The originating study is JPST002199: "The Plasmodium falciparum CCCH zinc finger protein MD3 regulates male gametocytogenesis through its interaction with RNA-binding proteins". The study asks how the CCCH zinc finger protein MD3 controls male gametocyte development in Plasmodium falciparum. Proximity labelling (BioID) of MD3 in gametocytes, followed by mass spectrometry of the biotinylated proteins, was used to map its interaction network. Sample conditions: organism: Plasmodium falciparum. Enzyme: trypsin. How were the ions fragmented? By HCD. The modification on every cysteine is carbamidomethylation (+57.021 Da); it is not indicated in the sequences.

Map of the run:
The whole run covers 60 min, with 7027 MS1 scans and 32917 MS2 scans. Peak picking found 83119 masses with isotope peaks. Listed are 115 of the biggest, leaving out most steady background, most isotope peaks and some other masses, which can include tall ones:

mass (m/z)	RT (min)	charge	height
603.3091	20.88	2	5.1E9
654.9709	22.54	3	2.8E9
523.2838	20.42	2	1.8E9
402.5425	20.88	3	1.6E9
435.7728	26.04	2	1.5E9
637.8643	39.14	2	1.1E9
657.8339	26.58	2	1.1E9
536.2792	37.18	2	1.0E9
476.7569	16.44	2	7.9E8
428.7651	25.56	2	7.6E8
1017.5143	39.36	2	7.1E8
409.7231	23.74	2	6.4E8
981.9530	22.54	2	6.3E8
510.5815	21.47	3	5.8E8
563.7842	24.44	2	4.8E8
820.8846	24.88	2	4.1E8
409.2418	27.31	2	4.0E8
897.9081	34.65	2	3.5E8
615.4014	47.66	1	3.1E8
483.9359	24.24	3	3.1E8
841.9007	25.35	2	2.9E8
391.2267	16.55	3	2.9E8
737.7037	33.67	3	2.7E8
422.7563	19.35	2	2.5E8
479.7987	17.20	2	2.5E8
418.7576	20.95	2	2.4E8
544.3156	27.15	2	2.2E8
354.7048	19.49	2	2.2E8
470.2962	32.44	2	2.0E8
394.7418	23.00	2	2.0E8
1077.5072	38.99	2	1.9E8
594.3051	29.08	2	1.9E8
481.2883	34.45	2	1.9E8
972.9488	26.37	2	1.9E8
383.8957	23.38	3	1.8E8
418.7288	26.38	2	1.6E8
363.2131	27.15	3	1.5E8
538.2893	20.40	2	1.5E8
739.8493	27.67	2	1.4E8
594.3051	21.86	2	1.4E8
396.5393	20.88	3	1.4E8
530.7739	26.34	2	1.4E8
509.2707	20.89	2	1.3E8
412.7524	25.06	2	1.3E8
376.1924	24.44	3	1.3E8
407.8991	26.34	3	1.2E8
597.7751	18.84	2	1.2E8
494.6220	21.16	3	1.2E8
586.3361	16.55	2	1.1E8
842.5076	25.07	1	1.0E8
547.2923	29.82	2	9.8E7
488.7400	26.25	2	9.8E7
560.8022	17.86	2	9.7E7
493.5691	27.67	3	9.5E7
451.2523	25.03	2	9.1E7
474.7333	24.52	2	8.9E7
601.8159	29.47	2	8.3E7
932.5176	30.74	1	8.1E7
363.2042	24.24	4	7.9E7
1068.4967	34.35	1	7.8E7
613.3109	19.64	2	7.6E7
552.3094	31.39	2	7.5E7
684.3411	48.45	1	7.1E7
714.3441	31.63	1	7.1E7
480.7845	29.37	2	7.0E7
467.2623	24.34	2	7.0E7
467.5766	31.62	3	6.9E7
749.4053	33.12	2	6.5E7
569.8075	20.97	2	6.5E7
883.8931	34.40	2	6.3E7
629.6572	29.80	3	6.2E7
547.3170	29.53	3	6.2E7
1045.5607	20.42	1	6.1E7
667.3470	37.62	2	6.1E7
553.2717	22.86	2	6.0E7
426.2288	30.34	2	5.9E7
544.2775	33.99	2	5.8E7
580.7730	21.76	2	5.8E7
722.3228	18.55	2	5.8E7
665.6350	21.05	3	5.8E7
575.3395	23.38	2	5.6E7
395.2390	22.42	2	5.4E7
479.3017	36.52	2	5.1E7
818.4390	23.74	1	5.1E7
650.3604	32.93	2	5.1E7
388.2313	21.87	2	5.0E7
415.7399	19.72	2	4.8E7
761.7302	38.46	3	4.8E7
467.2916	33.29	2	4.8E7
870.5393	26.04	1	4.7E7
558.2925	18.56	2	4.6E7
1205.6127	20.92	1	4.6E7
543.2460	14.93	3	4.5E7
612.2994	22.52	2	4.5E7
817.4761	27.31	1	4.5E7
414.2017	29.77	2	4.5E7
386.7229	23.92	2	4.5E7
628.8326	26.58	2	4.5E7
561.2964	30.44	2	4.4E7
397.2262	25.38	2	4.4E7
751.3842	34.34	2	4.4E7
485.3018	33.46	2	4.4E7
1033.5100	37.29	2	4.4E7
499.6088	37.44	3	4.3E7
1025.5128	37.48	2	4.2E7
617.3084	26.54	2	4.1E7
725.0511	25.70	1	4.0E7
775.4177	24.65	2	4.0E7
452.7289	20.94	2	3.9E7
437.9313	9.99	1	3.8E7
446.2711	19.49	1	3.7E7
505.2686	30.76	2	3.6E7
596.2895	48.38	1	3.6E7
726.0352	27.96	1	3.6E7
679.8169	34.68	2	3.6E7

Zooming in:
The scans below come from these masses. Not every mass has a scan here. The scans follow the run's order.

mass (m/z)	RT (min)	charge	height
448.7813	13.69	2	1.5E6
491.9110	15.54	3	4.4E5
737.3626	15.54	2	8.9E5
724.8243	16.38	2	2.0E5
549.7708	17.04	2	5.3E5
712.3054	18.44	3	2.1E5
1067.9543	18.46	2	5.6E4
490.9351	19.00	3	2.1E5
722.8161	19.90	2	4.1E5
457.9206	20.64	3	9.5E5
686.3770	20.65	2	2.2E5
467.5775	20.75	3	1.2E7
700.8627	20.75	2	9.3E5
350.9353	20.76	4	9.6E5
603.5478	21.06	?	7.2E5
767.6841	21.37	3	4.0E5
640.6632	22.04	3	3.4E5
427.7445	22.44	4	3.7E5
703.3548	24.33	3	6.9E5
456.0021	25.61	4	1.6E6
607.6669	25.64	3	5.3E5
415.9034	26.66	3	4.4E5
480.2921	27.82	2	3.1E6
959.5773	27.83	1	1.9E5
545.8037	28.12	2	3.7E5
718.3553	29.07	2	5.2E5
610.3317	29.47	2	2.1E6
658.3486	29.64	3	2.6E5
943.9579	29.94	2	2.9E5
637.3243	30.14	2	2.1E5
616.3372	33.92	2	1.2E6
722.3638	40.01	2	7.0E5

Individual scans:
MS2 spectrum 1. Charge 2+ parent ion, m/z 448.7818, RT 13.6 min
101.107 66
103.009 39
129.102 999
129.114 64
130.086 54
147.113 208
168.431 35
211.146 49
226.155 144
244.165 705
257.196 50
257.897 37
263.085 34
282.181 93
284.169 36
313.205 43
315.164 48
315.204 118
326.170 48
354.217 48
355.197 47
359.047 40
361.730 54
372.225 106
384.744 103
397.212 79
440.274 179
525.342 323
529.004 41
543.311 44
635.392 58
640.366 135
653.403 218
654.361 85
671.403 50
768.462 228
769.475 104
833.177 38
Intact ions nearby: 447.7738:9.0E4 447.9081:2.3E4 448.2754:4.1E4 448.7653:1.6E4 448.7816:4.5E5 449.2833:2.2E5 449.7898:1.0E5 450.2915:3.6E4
Match: KKDPLAPK (confident, 99%)
Marked peaks: 147.113 (y1), 244.165 (y2), 315.204 (y3), 525.342 (y5), 640.366 (y6), 768.462 (y7), 257.196 (b2), 372.225 (b3), 653.403 (b6), 129.102 (y1-H2O), 130.086 (y1-NH3), 226.155 (y2-H2O), 354.217 (b3-H2O), 355.197 (b3-NH3), 635.392 (b6-H2O), 101.107 (a1), 440.274 (prec-NH3++), 282.181 (int PLA), 326.170 (int DPL)

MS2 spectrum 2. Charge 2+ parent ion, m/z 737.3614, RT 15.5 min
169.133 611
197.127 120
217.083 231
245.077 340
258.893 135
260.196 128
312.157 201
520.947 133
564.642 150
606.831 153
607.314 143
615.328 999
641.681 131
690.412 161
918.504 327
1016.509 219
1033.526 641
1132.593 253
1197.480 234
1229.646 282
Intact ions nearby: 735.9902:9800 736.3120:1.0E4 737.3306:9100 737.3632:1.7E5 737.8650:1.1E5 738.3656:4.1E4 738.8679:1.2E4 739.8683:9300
Match: DEPVDNNTSNKLK (confident, 99%)
Marked peaks: 260.196 (y2), 690.412 (y6), 918.504 (y8), 1033.526 (y9), 1132.593 (y10), 1229.646 (y11), 615.328 (y11++), 245.077 (b2), 217.083 (a2), 169.133 (int PV-CO), 197.127 (int PV), 312.157 (int PVD)

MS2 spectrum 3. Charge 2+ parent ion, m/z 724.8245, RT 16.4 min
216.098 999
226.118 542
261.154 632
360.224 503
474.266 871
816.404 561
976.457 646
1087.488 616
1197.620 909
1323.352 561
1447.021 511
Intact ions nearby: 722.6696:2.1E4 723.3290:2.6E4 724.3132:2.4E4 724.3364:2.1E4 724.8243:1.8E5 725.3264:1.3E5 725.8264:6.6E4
Match: TNEQCDNINVNK (probable, 90%)
Marked peaks: 261.154 (y2), 360.224 (y3), 474.266 (y4), 976.457 (y8), 216.098 (b2), 1087.488 (y9-NH3)

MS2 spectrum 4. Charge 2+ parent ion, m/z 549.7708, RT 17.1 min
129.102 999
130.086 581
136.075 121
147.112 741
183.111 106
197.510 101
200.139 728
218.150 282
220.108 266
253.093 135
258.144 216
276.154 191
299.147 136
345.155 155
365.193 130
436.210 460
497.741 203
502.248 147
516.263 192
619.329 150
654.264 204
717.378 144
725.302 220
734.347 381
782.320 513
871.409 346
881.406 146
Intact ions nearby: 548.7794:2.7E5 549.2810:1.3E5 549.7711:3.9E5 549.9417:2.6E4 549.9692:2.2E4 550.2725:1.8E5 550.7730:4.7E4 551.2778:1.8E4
Match: NLHDGMNVAK (confident, 99%)
Marked peaks: 147.112 (y1), 218.150 (y2), 619.329 (y6), 734.347 (y7), 871.409 (y8), 436.210 (y8++), 365.193 (b3), 782.320 (b7), 881.406 (b8), 129.102 (y1-H2O), 130.086 (y1-NH3), 200.139 (a2), 253.093 (int HD)

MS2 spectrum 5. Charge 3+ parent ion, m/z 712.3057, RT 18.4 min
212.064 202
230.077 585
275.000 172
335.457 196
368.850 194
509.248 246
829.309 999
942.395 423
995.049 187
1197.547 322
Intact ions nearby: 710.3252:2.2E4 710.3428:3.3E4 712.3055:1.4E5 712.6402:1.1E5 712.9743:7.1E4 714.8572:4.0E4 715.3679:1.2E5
Match: DNYTNNKNTQICCYNGR (probable, 90%)
Marked peaks: 509.248 (y4), 829.309 (y6), 942.395 (y7), 230.077 (b2), 212.064 (b2-H2O)

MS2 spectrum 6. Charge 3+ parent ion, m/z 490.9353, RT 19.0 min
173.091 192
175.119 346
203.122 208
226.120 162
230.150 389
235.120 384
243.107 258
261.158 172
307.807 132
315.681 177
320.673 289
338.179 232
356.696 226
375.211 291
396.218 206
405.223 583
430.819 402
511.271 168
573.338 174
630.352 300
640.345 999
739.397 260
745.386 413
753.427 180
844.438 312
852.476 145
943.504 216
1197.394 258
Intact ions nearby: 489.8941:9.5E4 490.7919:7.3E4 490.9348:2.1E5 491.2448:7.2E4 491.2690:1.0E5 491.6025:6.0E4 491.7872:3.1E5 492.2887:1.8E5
Match: TANQLVVDGPSKGGK (confident, 99%)
Marked peaks: 261.158 (y3), 573.338 (y6), 630.352 (y7), 315.681 (y7++), 745.386 (y8), 844.438 (y9), 943.504 (y10), 173.091 (b2)

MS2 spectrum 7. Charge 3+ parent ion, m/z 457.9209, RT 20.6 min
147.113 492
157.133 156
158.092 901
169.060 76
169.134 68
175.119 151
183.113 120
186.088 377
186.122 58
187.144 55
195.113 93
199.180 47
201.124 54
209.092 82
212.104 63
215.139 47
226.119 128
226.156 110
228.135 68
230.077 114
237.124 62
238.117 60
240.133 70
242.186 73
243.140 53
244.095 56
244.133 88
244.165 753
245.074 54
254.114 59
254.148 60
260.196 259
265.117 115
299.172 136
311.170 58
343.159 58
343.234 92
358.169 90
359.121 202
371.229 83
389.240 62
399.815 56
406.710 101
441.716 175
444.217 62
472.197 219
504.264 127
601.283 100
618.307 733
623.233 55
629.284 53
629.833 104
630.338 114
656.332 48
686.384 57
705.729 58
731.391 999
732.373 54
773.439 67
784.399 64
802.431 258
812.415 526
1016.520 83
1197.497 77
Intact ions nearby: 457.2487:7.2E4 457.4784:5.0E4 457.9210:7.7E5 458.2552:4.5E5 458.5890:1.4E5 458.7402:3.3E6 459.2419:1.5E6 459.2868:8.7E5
Match: INKDQSTLEVPK (confident, 99%)
Marked peaks: 147.113 (y1), 244.165 (y2), 343.234 (y3), 773.439 (y7), 1016.520 (y9), 629.833 (y11++), 228.135 (b2), 226.156 (y2-H2O), 630.338 (y11++ iso1)

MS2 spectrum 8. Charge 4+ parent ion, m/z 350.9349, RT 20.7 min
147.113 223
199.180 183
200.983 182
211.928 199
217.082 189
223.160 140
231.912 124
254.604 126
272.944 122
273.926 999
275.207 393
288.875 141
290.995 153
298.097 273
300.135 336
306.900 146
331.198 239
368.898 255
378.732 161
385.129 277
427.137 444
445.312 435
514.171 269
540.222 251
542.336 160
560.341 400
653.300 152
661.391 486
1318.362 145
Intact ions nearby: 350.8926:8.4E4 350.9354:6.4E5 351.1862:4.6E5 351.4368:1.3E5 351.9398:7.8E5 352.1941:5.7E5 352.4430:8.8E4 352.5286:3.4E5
Match: SCHELITDGLKK (confident, 99%)
Marked peaks: 147.113 (y1), 275.207 (y2), 445.312 (y4), 223.160 (y4++), 560.341 (y5), 661.391 (y6), 331.198 (y6++), 385.129 (b3), 514.171 (b4), 378.732 (y7-H2O++), 217.082 (int TD), 298.097 (int CH), 427.137 (int CHE), 540.222 (int CHEL)

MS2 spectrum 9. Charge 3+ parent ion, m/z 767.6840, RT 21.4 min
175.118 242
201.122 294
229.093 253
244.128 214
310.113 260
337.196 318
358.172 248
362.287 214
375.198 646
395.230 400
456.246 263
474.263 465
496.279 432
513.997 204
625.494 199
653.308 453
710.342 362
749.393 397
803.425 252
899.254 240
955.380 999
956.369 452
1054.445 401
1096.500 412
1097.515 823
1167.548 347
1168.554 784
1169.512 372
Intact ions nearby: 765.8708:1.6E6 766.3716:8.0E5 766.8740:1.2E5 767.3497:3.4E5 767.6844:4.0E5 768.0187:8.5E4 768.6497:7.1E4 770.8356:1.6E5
Match: DLEHGSSNDVNNNTDTLVNNK isolated at M+1 (probable, 90%)
Marked peaks: 375.198 (y3), 474.263 (y4), 803.425 (y7), 955.380 (b9), 1054.445 (b10), 244.128 (y2-NH3), 358.172 (y3-NH3), 201.122 (a2)

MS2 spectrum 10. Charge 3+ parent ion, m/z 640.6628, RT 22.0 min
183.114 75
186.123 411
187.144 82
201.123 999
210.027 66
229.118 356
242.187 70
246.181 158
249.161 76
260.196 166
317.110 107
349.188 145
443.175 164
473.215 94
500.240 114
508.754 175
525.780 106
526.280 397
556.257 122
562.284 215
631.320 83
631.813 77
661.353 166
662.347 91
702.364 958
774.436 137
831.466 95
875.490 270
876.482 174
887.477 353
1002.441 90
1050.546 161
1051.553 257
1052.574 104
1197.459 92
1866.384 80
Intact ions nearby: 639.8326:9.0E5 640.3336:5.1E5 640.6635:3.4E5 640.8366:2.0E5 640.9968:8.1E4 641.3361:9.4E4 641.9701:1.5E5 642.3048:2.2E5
Match: KSDNKENEVTLVSNDVK isolated at M+1 (probable, 90%)
Marked peaks: 246.181 (y2), 562.284 (y5), 661.353 (y6), 774.436 (y7), 875.490 (y8), 473.215 (b8++)

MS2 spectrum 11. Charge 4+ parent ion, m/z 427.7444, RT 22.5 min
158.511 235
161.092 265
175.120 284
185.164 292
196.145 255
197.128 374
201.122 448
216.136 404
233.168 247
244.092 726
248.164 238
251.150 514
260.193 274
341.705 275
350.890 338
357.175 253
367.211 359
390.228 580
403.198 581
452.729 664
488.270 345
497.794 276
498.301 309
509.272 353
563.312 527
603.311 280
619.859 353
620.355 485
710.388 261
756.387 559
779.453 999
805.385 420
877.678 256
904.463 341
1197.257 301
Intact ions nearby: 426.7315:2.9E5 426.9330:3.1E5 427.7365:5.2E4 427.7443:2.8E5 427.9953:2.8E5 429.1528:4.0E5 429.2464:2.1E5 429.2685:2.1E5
Match: IDQIIMSKPAGGPKPR (probable, 90%)
Marked peaks: 175.120 (y1), 341.705 (y7++), 779.453 (y8), 390.228 (y8++), 497.794 (y10++), 563.312 (y11++), 619.859 (y12++), 357.175 (b3), 710.388 (b14-NH3++), 201.122 (a2), 498.301 (y10++ iso1), 620.355 (y12++ iso1)

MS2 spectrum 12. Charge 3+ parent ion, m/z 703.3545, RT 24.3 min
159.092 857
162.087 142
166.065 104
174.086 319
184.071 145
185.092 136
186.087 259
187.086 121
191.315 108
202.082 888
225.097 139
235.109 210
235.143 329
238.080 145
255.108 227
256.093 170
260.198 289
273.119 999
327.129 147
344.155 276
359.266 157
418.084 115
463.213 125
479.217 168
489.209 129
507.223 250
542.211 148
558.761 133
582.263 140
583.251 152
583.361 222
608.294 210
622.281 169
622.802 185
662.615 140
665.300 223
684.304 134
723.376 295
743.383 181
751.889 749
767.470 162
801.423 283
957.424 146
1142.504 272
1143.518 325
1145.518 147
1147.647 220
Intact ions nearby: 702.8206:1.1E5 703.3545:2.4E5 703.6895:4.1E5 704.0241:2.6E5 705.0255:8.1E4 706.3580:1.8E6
Match: NSAAYVGPSNNEHAISHVLK (confident, 99%)
Marked peaks: 260.198 (y2), 359.266 (y3), 583.361 (y5), 767.470 (y7), 723.376 (y13++), 751.889 (y14++), 801.423 (y15++), 202.082 (b2), 273.119 (b3), 344.155 (b4), 507.223 (b5), 743.383 (y14-NH3++), 184.071 (b2-H2O), 255.108 (b3-H2O), 256.093 (b3-NH3), 327.129 (b4-NH3), 489.209 (b5-H2O), 174.086 (a2), 185.092 (int PS), 225.097 (int SH), 235.109 (int AY)

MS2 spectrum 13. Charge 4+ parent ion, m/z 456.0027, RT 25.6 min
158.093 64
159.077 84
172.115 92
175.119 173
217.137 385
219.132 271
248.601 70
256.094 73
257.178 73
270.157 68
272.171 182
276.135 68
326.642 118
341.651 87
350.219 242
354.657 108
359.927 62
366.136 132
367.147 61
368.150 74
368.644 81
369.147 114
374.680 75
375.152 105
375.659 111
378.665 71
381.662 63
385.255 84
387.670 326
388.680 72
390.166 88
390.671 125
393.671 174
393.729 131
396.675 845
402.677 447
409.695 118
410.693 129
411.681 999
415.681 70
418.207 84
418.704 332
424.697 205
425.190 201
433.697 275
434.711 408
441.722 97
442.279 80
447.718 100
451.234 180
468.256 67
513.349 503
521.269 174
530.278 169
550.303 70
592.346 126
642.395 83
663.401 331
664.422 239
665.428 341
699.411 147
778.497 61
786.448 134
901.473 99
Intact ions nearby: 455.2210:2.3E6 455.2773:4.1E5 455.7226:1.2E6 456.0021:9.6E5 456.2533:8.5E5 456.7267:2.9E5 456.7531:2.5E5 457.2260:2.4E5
Match: LVHIEAVGTDSGEPLKR (confident, 99%)
Marked peaks: 175.119 (y1), 513.349 (y4), 257.178 (y4++), 642.395 (y5), 699.411 (y6), 786.448 (y7), 393.729 (y7++), 901.473 (y8), 451.234 (y8++), 530.278 (y10++), 350.219 (b3), 592.346 (b5), 158.093 (y1-NH3), 521.269 (y10-H2O++)

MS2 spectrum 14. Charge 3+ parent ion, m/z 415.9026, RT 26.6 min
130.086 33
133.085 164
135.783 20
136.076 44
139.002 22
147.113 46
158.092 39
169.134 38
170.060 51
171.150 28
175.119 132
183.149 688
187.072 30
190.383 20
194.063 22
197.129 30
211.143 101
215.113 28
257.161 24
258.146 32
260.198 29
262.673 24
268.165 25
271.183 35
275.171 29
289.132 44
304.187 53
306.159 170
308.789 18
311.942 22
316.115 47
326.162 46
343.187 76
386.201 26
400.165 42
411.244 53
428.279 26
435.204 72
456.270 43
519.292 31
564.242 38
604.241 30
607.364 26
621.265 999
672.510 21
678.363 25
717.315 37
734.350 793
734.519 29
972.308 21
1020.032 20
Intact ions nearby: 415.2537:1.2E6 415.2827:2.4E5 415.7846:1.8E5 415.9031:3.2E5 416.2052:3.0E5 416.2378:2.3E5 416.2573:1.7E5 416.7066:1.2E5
Match: unknown

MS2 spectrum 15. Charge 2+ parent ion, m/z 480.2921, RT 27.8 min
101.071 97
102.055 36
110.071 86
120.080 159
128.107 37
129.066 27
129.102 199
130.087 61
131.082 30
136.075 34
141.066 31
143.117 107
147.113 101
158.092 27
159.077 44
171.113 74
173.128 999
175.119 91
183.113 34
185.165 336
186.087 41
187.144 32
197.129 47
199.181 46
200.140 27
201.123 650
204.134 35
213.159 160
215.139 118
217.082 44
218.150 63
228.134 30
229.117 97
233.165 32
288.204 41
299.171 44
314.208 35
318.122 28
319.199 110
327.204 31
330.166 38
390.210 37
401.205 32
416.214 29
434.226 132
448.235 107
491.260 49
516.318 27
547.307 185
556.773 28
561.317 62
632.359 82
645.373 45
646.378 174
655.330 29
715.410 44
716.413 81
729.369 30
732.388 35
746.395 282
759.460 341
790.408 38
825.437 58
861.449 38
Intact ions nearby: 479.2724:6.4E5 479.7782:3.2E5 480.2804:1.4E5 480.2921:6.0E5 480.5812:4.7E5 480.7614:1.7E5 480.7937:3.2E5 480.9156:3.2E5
Match: TVLVIDTAK (confident, 99%)
Marked peaks: 147.113 (y1), 218.150 (y2), 319.199 (y3), 434.226 (y4), 547.307 (y5), 646.378 (y6), 759.460 (y7), 201.123 (b2), 314.208 (b3), 129.102 (y1-H2O), 130.087 (y1-NH3), 200.140 (y2-H2O), 416.214 (y4-H2O), 183.113 (b2-H2O), 173.128 (a2), 185.165 (int VL-CO), 213.159 (int VL), 217.082 (int DT), 229.117 (int ID), 330.166 (int IDT), 401.205 (int IDTA)

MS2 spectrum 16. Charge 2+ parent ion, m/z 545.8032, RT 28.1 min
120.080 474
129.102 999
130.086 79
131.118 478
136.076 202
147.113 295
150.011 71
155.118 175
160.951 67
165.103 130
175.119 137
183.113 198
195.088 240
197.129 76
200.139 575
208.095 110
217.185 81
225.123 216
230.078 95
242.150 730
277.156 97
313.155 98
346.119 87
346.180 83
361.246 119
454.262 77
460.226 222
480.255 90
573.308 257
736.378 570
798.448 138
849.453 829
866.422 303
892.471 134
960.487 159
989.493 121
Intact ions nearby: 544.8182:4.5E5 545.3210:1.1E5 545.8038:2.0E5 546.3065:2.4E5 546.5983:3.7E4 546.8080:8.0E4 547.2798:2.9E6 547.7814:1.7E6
Match: LQIYLNGNR (confident, 99%)
Marked peaks: 175.119 (y1), 346.180 (y3), 460.226 (y4), 573.308 (y5), 736.378 (y6), 849.453 (y7), 242.150 (b2), 960.487 (y8-NH3), 225.123 (b2-NH3), 136.076 (imm. Y)

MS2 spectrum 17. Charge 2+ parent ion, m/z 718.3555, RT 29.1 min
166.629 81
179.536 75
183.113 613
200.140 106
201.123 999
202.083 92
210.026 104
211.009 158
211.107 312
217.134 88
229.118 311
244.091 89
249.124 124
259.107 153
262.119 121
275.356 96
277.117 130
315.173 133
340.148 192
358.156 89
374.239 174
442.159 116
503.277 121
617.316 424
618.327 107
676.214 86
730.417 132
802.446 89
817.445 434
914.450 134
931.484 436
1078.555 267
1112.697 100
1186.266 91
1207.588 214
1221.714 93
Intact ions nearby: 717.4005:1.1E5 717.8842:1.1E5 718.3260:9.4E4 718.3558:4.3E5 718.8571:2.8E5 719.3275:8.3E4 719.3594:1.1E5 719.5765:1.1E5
Match: EVEFNSLNENIK (confident, 99%)
Marked peaks: 374.239 (y3), 503.277 (y4), 617.316 (y5), 730.417 (y6), 817.445 (y7), 931.484 (y8), 1078.555 (y9), 1207.588 (y10), 229.118 (b2), 358.156 (b3), 914.450 (y8-NH3), 211.107 (b2-H2O), 340.148 (b3-H2O), 201.123 (a2), 202.083 (int NS), 244.091 (int NE), 249.124 (int EF-CO), 259.107 (int EF-H2O), 262.119 (int FN), 277.117 (int EF)

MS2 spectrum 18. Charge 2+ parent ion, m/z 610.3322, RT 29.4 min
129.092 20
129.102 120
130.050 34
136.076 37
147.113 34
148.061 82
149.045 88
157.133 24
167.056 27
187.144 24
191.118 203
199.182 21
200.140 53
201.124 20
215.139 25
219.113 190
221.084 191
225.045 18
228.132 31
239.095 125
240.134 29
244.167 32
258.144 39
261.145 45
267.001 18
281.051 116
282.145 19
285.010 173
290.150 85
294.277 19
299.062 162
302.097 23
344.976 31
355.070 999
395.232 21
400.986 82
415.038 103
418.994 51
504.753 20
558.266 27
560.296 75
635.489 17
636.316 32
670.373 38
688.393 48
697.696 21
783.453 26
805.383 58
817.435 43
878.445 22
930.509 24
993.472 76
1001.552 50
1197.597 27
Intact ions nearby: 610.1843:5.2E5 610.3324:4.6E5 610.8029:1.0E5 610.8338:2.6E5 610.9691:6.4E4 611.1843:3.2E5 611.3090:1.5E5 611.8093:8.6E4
Match: FAALEKPTTLE (confident, 99%)
Marked peaks: 148.061 (y1), 261.145 (y2), 560.296 (y5), 688.393 (y6), 817.435 (y7), 930.509 (y8), 1001.552 (y9), 219.113 (b2), 290.150 (b3), 130.050 (y1-H2O), 670.373 (y6-H2O), 191.118 (a2)

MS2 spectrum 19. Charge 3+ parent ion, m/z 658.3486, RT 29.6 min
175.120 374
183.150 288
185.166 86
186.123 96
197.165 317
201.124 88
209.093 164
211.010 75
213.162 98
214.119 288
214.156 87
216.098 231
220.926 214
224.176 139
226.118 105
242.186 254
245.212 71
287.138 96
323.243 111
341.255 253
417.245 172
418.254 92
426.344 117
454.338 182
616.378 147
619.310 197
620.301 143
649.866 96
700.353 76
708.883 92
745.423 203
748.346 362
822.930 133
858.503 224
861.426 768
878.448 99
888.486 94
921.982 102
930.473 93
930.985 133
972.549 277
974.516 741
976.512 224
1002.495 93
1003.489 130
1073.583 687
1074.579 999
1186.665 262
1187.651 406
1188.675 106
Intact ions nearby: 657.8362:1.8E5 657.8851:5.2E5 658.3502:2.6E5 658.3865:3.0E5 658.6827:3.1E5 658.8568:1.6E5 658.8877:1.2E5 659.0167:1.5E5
Match: ISQLDSDNKNLENTLIR (confident, 99%)
Marked peaks: 175.120 (y1), 616.378 (y5), 745.423 (y6), 858.503 (y7), 972.549 (y8), 708.883 (y12++), 822.930 (y14++), 930.473 (y16++), 201.124 (b2), 700.353 (y12-NH3++), 878.448 (y15-NH3++)

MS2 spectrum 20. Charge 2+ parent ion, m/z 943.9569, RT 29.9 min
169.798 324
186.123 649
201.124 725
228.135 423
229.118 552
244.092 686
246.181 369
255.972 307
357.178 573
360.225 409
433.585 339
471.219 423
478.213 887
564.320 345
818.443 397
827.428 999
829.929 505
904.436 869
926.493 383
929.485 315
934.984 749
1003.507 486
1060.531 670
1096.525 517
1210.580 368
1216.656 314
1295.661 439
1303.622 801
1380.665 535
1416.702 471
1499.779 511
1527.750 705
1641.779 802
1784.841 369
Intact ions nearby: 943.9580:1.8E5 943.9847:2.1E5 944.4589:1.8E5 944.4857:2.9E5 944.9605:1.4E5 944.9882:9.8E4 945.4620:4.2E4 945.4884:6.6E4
Match: INENINDAVNNVVSEDK (probable, 90%)
Marked peaks: 478.213 (y4), 904.436 (y8), 1003.507 (y9), 1303.622 (y12), 1416.702 (y13), 228.135 (b2), 357.178 (b3), 471.219 (b4), 1641.779 (y15-H2O)
Apparently also in the isolation window: EVLEEARPGDNIGFNVK, charge 2, m/z 943.98; its peaks: 229.118 (b2), 246.181 (y2), 360.225 (y3), 827.428 (b7), 1096.525 (b10), 1210.580 (b11), 1527.750 (b14)

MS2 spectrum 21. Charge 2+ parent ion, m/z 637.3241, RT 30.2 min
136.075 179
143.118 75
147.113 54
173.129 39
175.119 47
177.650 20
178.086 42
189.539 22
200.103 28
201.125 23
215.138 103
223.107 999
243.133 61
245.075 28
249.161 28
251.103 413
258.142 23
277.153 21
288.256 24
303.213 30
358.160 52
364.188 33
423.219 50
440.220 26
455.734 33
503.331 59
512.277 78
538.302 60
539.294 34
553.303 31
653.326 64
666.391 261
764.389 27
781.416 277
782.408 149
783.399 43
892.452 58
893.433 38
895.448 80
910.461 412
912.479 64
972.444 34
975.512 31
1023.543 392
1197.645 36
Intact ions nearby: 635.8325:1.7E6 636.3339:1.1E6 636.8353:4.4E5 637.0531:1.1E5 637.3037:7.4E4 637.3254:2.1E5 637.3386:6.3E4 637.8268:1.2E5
Match: SYLEDYSLRK (confident, 99%)
Marked peaks: 147.113 (y1), 303.213 (y2), 503.331 (y4), 666.391 (y5), 781.416 (y6), 910.461 (y7), 455.734 (y7++), 1023.543 (y8), 512.277 (y8++), 251.103 (b2), 364.188 (b3), 764.389 (y6-NH3), 892.452 (y7-H2O), 893.433 (y7-NH3), 223.107 (a2), 173.129 (int SL-CO), 201.125 (int SL), 215.138 (int LE-CO), 243.133 (int LE), 245.075 (int ED), 249.161 (int YL-CO), 277.153 (int YL), 358.160 (int LED), 136.075 (imm. Y)

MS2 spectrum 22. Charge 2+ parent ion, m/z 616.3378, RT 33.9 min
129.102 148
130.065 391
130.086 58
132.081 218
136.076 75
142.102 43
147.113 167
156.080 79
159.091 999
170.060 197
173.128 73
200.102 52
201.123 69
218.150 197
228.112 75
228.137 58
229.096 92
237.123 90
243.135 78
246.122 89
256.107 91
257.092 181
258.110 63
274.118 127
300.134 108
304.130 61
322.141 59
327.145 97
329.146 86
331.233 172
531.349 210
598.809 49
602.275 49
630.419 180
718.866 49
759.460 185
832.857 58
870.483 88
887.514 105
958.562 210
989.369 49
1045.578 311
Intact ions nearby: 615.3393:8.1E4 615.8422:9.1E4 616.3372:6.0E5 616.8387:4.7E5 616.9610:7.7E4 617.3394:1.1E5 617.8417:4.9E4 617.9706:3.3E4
Match: WSAQEVSLLAK (confident, 99%)
Marked peaks: 147.113 (y1), 218.150 (y2), 331.233 (y3), 531.349 (y5), 630.419 (y6), 759.460 (y7), 887.514 (y8), 958.562 (y9), 1045.578 (y10), 274.118 (b2), 129.102 (y1-H2O), 130.086 (y1-NH3), 201.123 (y2-NH3), 256.107 (b2-H2O), 327.145 (b3-H2O), 246.122 (a2), 200.102 (int AQ), 258.110 (int QE), 329.146 (int AQE), 159.091 (imm. W)

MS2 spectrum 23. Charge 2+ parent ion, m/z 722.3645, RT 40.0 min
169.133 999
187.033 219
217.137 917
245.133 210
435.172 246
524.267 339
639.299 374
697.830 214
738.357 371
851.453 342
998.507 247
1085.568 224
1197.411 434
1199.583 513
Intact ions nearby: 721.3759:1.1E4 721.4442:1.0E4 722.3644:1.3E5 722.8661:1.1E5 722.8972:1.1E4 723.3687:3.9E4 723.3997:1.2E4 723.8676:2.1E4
Match: IMNSFLVDTFEK (confident, 99%)
Marked peaks: 524.267 (y4), 639.299 (y5), 738.357 (y6), 851.453 (y7), 998.507 (y8), 1085.568 (y9), 1199.583 (y10), 245.133 (b2), 217.137 (a2)

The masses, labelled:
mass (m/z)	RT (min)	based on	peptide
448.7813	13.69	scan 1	KKDPLAPK
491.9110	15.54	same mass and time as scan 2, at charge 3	DEPVDNNTSNKLK
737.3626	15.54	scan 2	DEPVDNNTSNKLK
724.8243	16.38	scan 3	TNEQCDNINVNK
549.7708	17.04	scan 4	NLHDGMNVAK
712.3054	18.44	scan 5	DNYTNNKNTQICCYNGR
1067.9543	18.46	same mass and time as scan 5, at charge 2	DNYTNNKNTQICCYNGR
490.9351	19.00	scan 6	TANQLVVDGPSKGGK
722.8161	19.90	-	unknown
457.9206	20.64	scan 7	INKDQSTLEVPK
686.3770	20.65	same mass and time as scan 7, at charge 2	INKDQSTLEVPK
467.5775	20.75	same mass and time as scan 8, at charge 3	SCHELITDGLKK
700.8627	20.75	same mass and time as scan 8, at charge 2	SCHELITDGLKK
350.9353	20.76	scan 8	SCHELITDGLKK
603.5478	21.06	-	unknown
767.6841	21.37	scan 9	DLEHGSSNDVNNNTDTLVNNK isolated at M+1
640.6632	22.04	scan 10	KSDNKENEVTLVSNDVK isolated at M+1
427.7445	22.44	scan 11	IDQIIMSKPAGGPKPR
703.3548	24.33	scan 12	NSAAYVGPSNNEHAISHVLK
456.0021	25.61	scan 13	LVHIEAVGTDSGEPLKR
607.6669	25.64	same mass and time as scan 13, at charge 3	LVHIEAVGTDSGEPLKR
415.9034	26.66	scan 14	unknown
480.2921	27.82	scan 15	TVLVIDTAK
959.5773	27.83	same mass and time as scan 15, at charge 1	TVLVIDTAK
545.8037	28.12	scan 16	LQIYLNGNR
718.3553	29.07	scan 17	EVEFNSLNENIK
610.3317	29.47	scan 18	FAALEKPTTLE
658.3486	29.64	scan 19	ISQLDSDNKNLENTLIR
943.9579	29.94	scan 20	INENINDAVNNVVSEDK
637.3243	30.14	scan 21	SYLEDYSLRK
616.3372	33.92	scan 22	WSAQEVSLLAK
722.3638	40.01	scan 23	IMNSFLVDTFEK